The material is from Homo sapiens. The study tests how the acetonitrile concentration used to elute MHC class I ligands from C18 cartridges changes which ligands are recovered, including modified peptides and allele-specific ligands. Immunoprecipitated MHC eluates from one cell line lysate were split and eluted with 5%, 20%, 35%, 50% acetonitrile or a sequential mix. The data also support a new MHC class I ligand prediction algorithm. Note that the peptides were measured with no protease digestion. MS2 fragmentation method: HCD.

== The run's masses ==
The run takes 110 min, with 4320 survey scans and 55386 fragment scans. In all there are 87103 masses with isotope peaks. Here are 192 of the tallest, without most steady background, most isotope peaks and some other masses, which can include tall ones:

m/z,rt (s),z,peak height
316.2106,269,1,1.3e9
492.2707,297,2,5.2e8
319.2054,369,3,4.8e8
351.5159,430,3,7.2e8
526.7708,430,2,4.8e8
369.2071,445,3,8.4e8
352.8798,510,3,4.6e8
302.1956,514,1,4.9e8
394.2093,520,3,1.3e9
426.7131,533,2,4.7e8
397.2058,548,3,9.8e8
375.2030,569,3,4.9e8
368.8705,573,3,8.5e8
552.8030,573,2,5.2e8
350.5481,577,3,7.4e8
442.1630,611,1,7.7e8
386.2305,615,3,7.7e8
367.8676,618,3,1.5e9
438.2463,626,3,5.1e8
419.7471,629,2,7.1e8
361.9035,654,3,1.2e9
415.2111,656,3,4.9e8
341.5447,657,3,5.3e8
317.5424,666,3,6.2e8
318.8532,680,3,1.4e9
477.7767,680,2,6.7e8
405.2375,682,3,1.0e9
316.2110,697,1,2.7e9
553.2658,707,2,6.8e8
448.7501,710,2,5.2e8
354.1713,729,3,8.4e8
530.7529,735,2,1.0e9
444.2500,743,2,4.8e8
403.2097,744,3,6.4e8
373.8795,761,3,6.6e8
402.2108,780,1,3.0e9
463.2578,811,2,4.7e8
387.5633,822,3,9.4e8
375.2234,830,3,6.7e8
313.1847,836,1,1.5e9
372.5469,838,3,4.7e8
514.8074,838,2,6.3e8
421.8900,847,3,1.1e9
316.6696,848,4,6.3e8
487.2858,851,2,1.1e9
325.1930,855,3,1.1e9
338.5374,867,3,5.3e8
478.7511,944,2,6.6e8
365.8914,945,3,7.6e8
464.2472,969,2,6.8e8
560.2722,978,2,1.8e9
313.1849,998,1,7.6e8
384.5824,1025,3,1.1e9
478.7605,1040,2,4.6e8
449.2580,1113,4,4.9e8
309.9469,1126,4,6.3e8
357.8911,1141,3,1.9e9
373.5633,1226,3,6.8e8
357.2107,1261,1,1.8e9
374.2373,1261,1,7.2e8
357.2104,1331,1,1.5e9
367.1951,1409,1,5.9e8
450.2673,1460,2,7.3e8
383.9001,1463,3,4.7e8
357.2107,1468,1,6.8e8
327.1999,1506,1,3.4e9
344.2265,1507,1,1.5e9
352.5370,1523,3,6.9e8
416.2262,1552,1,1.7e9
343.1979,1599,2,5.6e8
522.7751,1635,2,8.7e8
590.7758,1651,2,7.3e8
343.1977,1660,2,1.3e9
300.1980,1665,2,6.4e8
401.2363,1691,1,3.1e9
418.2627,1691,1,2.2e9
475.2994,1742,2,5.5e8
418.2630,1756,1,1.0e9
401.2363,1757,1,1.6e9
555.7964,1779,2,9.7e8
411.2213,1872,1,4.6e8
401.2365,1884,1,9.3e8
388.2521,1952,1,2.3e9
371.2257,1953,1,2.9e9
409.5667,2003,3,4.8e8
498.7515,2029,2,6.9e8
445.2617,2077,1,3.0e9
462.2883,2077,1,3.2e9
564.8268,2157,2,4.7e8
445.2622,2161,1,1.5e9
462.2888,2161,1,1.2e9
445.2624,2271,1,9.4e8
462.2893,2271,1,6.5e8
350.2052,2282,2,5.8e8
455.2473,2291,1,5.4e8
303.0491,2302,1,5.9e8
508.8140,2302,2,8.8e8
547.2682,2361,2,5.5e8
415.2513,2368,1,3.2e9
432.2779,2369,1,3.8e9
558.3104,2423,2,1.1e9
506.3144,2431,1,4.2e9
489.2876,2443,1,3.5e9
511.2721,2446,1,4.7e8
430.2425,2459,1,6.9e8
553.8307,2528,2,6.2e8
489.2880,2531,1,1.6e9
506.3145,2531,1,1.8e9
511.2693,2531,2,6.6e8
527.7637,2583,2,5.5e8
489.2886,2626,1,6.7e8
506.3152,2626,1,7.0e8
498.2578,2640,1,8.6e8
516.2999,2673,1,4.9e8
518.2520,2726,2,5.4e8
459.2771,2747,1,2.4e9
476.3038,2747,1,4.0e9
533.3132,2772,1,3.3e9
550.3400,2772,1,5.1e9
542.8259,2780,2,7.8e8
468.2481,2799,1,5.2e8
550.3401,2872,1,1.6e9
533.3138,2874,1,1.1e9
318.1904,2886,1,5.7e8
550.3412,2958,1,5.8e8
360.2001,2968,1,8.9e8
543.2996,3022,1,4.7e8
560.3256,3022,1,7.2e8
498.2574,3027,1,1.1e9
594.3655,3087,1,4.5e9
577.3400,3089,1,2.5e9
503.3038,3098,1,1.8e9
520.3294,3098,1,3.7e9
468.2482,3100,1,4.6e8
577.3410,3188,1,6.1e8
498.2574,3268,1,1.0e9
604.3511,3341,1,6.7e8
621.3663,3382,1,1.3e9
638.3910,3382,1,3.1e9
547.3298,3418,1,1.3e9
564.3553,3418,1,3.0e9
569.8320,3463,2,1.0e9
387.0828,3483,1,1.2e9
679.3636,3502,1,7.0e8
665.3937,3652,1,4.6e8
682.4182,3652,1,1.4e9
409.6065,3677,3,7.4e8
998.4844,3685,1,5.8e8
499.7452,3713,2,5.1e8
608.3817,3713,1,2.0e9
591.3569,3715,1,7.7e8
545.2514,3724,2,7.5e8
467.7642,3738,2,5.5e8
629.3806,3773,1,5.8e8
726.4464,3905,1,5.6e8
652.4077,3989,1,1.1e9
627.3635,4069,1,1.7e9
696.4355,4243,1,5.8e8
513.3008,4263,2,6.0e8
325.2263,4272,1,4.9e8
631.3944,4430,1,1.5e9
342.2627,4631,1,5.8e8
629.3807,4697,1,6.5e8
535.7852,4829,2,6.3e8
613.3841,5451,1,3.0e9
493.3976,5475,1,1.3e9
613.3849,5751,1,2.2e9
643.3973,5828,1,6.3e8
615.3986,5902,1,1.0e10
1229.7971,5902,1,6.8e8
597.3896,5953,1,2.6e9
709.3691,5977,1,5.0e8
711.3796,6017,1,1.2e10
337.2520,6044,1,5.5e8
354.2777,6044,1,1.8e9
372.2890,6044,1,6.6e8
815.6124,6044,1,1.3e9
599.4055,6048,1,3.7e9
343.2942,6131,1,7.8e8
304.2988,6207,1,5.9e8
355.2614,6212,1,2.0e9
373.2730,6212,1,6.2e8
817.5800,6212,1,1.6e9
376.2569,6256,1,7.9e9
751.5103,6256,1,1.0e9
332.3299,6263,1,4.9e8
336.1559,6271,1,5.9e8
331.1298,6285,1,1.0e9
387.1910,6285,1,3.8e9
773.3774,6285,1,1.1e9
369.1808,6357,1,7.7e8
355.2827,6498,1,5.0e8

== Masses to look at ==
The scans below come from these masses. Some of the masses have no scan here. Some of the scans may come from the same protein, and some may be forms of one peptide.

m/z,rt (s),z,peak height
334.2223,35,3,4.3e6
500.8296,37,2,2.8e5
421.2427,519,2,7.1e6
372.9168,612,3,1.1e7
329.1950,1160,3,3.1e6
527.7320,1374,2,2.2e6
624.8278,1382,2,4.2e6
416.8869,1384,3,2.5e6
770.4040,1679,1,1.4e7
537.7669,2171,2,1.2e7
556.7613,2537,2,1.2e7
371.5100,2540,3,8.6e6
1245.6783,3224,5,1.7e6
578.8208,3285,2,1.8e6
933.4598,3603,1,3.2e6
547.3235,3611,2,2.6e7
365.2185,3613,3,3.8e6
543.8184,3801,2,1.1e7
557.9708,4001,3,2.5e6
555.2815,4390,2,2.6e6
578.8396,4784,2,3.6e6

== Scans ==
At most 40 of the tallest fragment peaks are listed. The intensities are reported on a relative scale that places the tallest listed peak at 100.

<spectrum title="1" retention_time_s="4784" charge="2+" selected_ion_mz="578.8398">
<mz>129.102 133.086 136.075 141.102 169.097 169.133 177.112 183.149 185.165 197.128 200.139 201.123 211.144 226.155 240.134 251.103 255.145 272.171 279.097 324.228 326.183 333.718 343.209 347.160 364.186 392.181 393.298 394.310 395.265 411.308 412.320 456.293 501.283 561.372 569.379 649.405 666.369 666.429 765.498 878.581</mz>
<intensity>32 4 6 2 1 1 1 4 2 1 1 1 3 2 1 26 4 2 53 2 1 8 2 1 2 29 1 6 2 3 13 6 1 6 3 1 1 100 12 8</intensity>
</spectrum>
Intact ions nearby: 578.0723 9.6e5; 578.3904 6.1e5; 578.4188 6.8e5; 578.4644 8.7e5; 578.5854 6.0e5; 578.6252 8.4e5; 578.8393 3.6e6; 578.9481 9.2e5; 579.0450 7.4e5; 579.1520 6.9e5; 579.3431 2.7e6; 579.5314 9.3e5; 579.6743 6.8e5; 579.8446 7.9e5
Fragment ions: imm. Y = 136.075, int AP-28 = 141.102, int AP = 169.097, int VP-28 = 169.133, int PI-28 = 183.149, int VP = 197.128, int PI = 211.144, a2 = 251.103, y2-17 = 255.145, y2 = 272.171, b2 = 279.097, int PIL = 324.228, y3-17 = 326.183, y6^2+ = 333.718, y3 = 343.209, a3 = 364.186, b3 = 392.181, int PILA = 395.265, y4 = 456.293, y5 = 569.379, y6-17 = 649.405, y6 = 666.429, y7 = 765.498, y8 = 878.581
Leading candidate: DYLVPILAPR
Certainty: almost certain, 99%
From: ADP-ribosylation factor-like protein 6-interacting protein 1 (ARL6IP1, Q15041)

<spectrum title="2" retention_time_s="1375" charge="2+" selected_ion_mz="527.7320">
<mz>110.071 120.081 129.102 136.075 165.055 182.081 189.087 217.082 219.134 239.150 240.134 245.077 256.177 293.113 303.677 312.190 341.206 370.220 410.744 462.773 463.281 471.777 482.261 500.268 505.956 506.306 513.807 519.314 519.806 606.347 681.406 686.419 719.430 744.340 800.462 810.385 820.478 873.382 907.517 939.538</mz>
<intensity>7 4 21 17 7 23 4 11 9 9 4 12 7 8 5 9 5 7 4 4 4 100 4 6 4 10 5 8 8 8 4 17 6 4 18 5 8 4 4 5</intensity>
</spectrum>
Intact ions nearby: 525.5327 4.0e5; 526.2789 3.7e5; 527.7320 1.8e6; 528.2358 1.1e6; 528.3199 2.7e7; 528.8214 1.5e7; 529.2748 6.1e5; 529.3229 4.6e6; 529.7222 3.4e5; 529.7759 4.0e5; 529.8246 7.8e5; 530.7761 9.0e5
Fragment ions: imm. Y = 136.075, y1 = 182.081, a2 = 217.082, b2 = 245.077, y2-18 = 293.113, int EEKI = 500.268, b6 = 744.340, y6 = 810.385, b7 = 873.382
Leading candidate: DEEKIEEY
Certainty: highly likely, 90%
From: Transcription initiation factor IIE subunit beta (GTF2E2, P29084)

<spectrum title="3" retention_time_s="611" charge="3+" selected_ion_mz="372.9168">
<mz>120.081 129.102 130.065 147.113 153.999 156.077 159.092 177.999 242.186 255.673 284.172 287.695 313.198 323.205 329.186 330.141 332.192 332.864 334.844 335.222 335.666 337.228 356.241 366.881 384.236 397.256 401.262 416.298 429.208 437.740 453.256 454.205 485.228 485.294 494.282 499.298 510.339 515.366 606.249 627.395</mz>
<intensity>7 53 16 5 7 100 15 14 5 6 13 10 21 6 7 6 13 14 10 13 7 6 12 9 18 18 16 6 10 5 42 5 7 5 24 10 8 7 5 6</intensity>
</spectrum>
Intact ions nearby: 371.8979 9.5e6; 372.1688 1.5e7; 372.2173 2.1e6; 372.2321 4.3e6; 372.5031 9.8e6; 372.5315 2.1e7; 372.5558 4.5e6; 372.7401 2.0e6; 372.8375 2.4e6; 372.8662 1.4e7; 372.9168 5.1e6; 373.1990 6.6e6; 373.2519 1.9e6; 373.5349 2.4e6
Fragment ions: b2-17^2+ = 120.081, y5-17^2+ = 323.205, y3 = 416.298, y4 = 515.366
Leading candidate: RVKAFVKRL
Certainty: about even, 60%
From: CCAAT/enhancer-binding protein zeta (CEBPZ, Q03701), if the peptide is right

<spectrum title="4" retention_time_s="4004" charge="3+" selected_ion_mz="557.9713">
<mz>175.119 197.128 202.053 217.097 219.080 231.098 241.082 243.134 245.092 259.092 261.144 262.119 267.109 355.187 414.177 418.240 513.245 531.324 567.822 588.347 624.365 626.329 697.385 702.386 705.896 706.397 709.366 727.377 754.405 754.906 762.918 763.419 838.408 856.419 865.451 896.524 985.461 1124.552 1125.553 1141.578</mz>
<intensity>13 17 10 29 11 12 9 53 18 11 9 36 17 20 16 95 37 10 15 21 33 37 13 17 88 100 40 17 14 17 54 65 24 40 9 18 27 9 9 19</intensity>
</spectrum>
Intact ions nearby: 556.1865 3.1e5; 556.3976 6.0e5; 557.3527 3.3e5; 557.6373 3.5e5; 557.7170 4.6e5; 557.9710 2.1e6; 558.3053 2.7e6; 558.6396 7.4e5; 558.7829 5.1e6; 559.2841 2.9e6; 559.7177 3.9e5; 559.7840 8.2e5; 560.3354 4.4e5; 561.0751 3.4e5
Fragment ions: y1 = 175.119, b2-17 = 245.092, b2 = 262.119, y4 = 418.240, y5 = 531.324, y10^2+ = 567.822, y6 = 588.347, y11^2+ = 624.365, y12-17^2+ = 697.385, y7 = 702.386, y12^2+ = 705.896, y12^2+ iso1 = 706.397, y13-17^2+ = 754.405, y13-17^2+ iso1 = 754.906, y13^2+ = 762.918, y13^2+ iso1 = 763.419, y8 = 865.451, b9-17 = 1124.552, b9-17 iso1 = 1125.553, b9 = 1141.578
Leading candidate: FNYLRIYNGIGVSR
Certainty: almost certain, 99%
From: Discoidin, CUB and LCCL domain-containing protein 2 (DCBLD2, Q96PD2)

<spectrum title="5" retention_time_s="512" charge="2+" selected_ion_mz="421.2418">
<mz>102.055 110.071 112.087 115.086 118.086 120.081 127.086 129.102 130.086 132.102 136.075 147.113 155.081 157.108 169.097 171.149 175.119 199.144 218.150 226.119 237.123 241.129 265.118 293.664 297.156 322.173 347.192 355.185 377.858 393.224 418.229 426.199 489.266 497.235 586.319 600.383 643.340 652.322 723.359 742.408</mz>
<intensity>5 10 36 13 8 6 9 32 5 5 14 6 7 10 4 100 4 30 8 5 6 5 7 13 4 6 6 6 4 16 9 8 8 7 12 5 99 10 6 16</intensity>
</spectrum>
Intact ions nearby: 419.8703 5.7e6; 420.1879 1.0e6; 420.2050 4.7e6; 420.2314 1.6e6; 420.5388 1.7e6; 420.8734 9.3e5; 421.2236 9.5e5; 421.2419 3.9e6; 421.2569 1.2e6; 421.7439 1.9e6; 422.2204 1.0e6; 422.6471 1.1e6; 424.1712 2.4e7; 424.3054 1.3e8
Fragment ions: imm. E = 102.055, int GP-28 = 127.086, y1-18 = 129.102, y1-17 = 130.086, y1 = 147.113, int GP = 155.081, int PA = 169.097, a2 = 171.149, b2 = 199.144, y2 = 218.150, int GPA = 226.119, y6^2+ = 293.664, int GPAA = 297.156, y7^2+ = 322.173, y3 = 347.192, y4 = 418.229, y5 = 489.266, y6 = 586.319, y7 = 643.340, y8 = 742.408
Leading candidate: VVGPAAEAK
Certainty: almost certain, 99%
From: Zinc finger protein 296 (ZNF296, Q8WUU4)

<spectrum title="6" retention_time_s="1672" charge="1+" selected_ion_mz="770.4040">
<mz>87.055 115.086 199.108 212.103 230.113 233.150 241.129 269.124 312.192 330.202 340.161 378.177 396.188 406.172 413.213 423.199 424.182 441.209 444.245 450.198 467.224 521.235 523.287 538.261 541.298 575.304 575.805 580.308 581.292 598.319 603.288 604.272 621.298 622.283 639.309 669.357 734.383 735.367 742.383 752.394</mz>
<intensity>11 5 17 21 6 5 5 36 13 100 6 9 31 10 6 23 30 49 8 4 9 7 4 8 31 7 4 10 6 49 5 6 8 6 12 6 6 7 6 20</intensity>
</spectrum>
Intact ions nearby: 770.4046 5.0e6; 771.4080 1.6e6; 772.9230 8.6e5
Fragment ions: imm. N = 87.055, int PT = 199.108, int PN = 212.103, b3 = 230.113, y2 = 233.150, int GPN = 269.124, y3-18 = 312.192, y3 = 330.202, int AGPN = 340.161, a5 = 413.213, b5-18 = 423.199, b5-17 = 424.182, b5 = 441.209, y4 = 444.245, b6-17 = 521.235, y5-18 = 523.287, b6 = 538.261, y5 = 541.298, y6-18 = 580.308, y6-17 = 581.292, y6 = 598.319, b7-18 = 621.298, b7-17 = 622.283, b7 = 639.309, y7 = 669.357, precursor-18 = 752.394
Leading candidate: TAGPNPTL
Certainty: almost certain, 99%
From: Homeobox protein TGIF1 (TGIF1, Q15583)

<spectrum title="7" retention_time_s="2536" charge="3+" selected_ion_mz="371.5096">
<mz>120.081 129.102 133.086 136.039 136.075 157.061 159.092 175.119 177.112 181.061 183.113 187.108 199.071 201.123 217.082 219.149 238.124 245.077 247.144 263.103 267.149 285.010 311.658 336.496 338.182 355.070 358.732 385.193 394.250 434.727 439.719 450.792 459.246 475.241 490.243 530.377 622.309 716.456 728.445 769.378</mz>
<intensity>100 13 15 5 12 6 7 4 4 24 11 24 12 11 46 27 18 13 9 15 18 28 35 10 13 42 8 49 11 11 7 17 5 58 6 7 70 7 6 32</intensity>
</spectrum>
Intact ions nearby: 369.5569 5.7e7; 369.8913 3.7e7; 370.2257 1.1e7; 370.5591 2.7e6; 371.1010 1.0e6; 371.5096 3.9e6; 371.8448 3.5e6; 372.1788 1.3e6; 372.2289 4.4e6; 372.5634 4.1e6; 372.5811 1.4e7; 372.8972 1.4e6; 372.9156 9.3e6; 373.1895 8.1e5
Fragment ions: imm. F = 120.081, imm. Y = 136.075, a2 = 217.082, int VF-28 = 219.149, y3^2+ = 238.124, b2 = 245.077, int VF = 247.144, y4^2+ = 311.658, y2 = 338.182, y5^2+ = 385.193, y6^2+ = 434.727, y3 = 475.241, y7-18^2+ = 490.243, y4 = 622.309, y5 = 769.378
Leading candidate: DEVFFHRY
Certainty: almost certain, 99%
From: CCAAT/enhancer-binding protein zeta (CEBPZ, Q03701)

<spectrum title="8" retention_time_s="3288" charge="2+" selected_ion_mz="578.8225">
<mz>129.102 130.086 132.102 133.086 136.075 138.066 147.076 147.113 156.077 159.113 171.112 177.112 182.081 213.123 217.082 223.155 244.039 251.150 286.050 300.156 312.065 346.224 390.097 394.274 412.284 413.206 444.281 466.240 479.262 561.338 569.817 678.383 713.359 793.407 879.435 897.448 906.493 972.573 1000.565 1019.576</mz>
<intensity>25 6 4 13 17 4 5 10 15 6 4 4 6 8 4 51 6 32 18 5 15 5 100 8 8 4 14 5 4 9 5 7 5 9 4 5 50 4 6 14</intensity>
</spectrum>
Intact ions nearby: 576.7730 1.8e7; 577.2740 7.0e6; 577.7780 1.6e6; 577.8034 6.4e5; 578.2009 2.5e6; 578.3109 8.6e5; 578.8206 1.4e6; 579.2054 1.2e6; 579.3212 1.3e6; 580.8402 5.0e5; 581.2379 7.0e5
Fragment ions: y1-18 = 129.102, y1-17 = 130.086, y1 = 147.113, a2 = 223.155, b2 = 251.150, b3-18 = 346.224, y4 = 444.281, b4 = 479.262, precursor-18^2+ = 569.817, y6 = 678.383, b6 = 713.359, y7 = 793.407, b8-18 = 879.435, b8 = 897.448, y8 = 906.493, y9 = 1019.576
Leading candidate: HILDFSPSLK
Certainty: almost certain, 99%
From: Kelch domain-containing protein 3 (KLHDC3, Q9BQ90)

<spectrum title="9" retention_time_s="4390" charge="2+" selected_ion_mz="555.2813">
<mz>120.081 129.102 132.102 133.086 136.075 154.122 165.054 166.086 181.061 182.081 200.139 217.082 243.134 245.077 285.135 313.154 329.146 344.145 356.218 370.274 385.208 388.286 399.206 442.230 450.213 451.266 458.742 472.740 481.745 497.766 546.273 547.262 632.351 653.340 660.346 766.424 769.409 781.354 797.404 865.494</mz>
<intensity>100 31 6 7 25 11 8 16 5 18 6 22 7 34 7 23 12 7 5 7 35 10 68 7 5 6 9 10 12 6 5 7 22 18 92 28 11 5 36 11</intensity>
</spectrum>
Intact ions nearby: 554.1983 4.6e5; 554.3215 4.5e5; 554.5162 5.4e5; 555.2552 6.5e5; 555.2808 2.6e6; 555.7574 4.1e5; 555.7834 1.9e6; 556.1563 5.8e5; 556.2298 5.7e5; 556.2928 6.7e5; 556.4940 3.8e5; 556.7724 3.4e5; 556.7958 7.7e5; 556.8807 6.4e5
Fragment ions: imm. F = 120.081, y1 = 166.086, int HF = 285.135, y2 = 313.154, b7^2+ = 399.206, y3 = 450.213, b8^2+ = 472.740, y8^2+ = 497.766, precursor-18^2+ = 546.273, b5 = 547.262, a6 = 632.351, b6 = 660.346, a7 = 769.409, b7 = 797.404
Leading candidate: DRFAGLHFF
Certainty: almost certain, 99%
From: Hydroxyacyl-coenzyme A dehydrogenase, mitochondrial (HADH, Q16836)

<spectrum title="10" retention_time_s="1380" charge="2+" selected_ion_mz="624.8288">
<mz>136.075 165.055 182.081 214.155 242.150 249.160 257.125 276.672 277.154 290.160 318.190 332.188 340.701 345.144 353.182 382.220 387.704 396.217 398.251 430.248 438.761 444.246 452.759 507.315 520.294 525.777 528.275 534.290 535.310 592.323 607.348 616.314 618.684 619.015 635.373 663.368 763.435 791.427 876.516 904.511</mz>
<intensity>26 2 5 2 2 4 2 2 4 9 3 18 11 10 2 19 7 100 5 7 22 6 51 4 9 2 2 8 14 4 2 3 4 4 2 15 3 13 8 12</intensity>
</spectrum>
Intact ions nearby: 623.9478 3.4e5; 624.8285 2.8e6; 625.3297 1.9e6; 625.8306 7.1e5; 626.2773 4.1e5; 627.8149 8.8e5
Fragment ions: imm. Y = 136.075, y1 = 182.081, int LQ-28 = 214.155, int LQ = 242.150, int LY-28 = 249.160, int QQ = 257.125, int LY = 277.154, b5^2+ = 332.188, y2 = 345.144, b6-17^2+ = 387.704, b6^2+ = 396.217, b3 = 398.251, b7-17^2+ = 444.246, b7^2+ = 452.759, a4 = 507.315, b8-17^2+ = 525.777, b8^2+ = 534.290, b4 = 535.310, precursor-17^2+ = 616.314, a5 = 635.373, b5 = 663.368, a6 = 763.435, b6 = 791.427, a7 = 876.516, b7 = 904.511
Leading candidate: RLQHQQLYY
Certainty: almost certain, 99%
From: Plakophilin-4 (PKP4, Q99569)

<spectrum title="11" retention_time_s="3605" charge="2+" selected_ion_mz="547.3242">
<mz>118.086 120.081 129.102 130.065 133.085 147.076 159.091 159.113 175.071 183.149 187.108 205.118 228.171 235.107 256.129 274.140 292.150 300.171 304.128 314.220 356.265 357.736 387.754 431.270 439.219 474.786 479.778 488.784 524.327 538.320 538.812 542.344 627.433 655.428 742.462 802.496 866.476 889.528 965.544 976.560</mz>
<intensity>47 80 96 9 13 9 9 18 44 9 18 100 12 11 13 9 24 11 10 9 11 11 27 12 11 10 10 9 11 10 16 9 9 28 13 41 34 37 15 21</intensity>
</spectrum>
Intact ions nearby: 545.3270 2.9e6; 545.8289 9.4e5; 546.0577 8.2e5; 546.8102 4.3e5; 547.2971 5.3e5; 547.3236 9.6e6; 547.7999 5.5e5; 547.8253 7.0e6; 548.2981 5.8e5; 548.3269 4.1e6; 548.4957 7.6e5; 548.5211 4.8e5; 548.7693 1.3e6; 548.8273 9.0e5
Fragment ions: y1 = 118.086, imm. F = 120.081, int SS-28 = 147.076, imm. W = 159.091, int SS = 175.071, y2-18 = 187.108, y2 = 205.118, b2 = 228.171, int FS = 235.107, y3-18 = 274.140, y3 = 292.150, int WI = 300.171, b3 = 356.265, y4 = 439.219, b8-18^2+ = 479.778, b8^2+ = 488.784, precursor-18^2+ = 538.320, precursor-17^2+ = 538.812, b4 = 542.344, a5 = 627.433, b5 = 655.428, b6 = 802.496, y7 = 866.476, b7 = 889.528, y8 = 965.544, b8 = 976.560
Leading candidate: KVKWIFSSV
Certainty: almost certain, 99%
From: Immunoglobulin heavy constant gamma 1 (IGHG1, P01857) (or a close relative)

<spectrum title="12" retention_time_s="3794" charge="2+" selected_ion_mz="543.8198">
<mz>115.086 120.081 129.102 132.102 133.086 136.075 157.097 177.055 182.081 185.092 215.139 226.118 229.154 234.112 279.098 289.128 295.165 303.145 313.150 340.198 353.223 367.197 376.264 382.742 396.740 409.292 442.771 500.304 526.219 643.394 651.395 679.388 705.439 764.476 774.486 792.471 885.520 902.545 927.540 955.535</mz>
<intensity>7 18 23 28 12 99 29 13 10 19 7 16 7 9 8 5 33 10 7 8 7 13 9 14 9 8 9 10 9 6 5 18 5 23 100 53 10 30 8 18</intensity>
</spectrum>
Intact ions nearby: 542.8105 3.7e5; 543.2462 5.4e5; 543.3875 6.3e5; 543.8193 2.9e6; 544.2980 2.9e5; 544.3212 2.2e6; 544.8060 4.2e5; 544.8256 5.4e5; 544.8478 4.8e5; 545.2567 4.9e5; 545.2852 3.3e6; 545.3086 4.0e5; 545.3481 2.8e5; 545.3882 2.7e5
Fragment ions: y1 = 132.102, imm. Y = 136.075, a2 = 157.097, b2 = 185.092, int PQ = 226.118, y2 = 295.165, b3 = 313.150, b6^2+ = 340.198, b7^2+ = 396.740, y8^2+ = 500.304, int PRLIY = 643.394, a6 = 651.395, b6 = 679.388, int PQPRLI = 705.439, a7 = 764.476, y6 = 774.486, b7 = 792.471, y7-17 = 885.520, y7 = 902.545, a8 = 927.540, b8 = 955.535
Leading candidate: SPQPRLIYL
Certainty: almost certain, 99%
From: Adiponectin receptor protein 1 (ADIPOR1, Q96A54)

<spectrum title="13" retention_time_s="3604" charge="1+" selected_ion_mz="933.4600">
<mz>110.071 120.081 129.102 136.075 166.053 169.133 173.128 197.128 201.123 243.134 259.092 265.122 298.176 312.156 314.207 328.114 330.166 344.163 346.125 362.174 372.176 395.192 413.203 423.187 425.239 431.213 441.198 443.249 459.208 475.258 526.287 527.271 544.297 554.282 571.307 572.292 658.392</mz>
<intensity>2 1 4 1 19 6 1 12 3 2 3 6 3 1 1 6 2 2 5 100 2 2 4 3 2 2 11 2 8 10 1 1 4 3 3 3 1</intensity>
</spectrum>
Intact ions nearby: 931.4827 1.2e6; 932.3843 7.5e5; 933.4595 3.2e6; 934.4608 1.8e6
Fragment ions: y1 = 166.053, int PV-28 = 169.133, int PV = 197.128, y2-64 = 201.123, b2 = 259.092, y2 = 265.122, y3-64 = 298.176, int ESL-18 = 312.156, int SLL = 314.207, int ESL = 330.166, y3-18 = 344.163, b3 = 346.125, y3 = 362.174, a4 = 431.213, b4-18 = 441.198, int ESLL = 443.249, b4 = 459.208, y4 = 475.258, a5 = 544.297, b5-18 = 554.282, b5 = 572.292
Leading candidate: EESLLPVM[+15.9949]
Certainty: almost certain, 99%
From: G2/mitotic-specific cyclin-B1 (CCNB1, P14635)

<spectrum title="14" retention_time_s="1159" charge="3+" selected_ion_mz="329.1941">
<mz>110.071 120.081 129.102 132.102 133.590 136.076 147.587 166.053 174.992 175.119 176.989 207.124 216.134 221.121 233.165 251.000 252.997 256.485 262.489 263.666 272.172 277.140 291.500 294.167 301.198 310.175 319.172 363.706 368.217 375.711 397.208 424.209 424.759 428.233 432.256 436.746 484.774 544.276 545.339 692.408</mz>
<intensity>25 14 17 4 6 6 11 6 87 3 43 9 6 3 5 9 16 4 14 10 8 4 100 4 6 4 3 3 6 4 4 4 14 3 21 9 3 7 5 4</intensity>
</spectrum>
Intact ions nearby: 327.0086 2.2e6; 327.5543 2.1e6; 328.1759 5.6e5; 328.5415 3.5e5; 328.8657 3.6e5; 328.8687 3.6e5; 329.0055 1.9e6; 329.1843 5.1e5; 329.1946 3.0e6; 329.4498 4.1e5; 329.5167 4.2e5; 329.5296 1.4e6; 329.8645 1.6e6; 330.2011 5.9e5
Fragment ions: imm. H = 110.071, imm. F = 120.081, y1 = 132.102, b2^2+ = 147.587, b3^2+ = 221.121, b2-17 = 277.140, b2 = 294.167, b6-17^2+ = 375.711, b3-17 = 424.209, y7^2+ = 424.759, y4 = 432.256, y5 = 545.339, y6 = 692.408
Leading candidate: HRFLGRSL
Certainty: almost certain, 99%
From: Suppressor of cytokine signaling 4 (SOCS4, Q8WXH5)

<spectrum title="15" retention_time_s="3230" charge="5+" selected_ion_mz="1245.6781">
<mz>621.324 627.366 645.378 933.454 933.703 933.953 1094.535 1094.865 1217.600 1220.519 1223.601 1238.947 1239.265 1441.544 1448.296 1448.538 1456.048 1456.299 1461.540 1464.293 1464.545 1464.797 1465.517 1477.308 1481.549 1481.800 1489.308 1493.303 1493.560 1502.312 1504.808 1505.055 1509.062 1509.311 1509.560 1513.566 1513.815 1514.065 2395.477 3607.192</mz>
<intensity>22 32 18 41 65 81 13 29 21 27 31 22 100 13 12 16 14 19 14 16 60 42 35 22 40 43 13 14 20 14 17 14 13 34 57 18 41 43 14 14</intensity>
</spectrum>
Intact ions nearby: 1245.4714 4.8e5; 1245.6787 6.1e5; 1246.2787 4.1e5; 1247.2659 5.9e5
Fragment ions: no assignments
Leading candidate: unidentified

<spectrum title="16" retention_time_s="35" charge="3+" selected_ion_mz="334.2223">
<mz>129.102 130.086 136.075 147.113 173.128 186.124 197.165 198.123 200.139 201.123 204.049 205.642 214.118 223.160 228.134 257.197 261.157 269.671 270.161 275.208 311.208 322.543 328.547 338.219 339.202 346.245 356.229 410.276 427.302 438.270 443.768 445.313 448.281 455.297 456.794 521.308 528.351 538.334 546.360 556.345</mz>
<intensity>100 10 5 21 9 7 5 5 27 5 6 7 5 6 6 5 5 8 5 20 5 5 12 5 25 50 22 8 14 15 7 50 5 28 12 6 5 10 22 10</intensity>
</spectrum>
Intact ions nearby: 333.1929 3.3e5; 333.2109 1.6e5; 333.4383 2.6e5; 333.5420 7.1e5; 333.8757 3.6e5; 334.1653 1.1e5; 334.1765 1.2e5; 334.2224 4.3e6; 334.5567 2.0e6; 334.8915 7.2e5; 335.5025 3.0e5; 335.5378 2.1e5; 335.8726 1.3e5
Fragment ions: y1-18 = 129.102, y1-17 = 130.086, y1 = 147.113, int VT-28 = 173.128, int NV-28 = 186.124, int AK = 200.139, int VT = 201.123, int NV = 214.118, y4^2+ = 223.160, int IN = 228.134, y2-18 = 257.197, b5-18^2+ = 269.671, b5-17^2+ = 270.161, y2 = 275.208, precursor-17^3+ = 328.547, b3-18 = 338.219, b3-17 = 339.202, y3 = 346.245, b3 = 356.229, y4-18 = 427.302, b4-17 = 438.270, y4 = 445.313, b4 = 455.297, y5-18 = 528.351, b5-18 = 538.334, y5 = 546.360, b5 = 556.345
Leading candidate: KINVTVAKK
Certainty: almost certain, 99%
From: RNA-binding protein 28 (RBM28, Q9NW13)

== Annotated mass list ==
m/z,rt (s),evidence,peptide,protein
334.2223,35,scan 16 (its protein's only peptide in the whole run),KINVTVAKK,RBM28 (rests on one peptide)
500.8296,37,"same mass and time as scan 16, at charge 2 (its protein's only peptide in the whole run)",KINVTVAKK,RBM28 (rests on one peptide)
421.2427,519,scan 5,VVGPAAEAK,ZNF296
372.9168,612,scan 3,RVKAFVKRL (uncertain),"CEBPZ, if the peptide is right"
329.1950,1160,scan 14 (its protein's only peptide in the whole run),HRFLGRSL,SOCS4 (rests on one peptide)
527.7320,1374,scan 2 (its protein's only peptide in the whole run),DEEKIEEY,GTF2E2 (rests on one peptide)
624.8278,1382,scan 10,RLQHQQLYY,PKP4
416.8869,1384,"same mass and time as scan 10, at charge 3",RLQHQQLYY,PKP4
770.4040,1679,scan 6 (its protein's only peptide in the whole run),TAGPNPTL,TGIF1 (rests on one peptide)
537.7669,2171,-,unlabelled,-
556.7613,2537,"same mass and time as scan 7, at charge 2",DEVFFHRY,CEBPZ
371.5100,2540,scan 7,DEVFFHRY,CEBPZ
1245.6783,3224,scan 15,unlabelled,-
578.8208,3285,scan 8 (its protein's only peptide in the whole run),HILDFSPSLK,KLHDC3 (rests on one peptide)
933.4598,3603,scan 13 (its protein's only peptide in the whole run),EESLLPVM[+15.9949],CCNB1 (rests on one peptide)
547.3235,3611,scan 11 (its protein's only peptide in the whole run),KVKWIFSSV,IGHG1 (or a close relative) (rests on one peptide)
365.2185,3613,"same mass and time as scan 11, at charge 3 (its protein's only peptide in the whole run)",KVKWIFSSV,IGHG1 (or a close relative) (rests on one peptide)
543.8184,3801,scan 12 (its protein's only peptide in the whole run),SPQPRLIYL,ADIPOR1 (rests on one peptide)
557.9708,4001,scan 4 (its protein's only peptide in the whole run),FNYLRIYNGIGVSR,DCBLD2 (rests on one peptide)
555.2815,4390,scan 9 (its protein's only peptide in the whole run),DRFAGLHFF,HADH (rests on one peptide)
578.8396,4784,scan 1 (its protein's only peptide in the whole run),DYLVPILAPR,ARL6IP1 (rests on one peptide)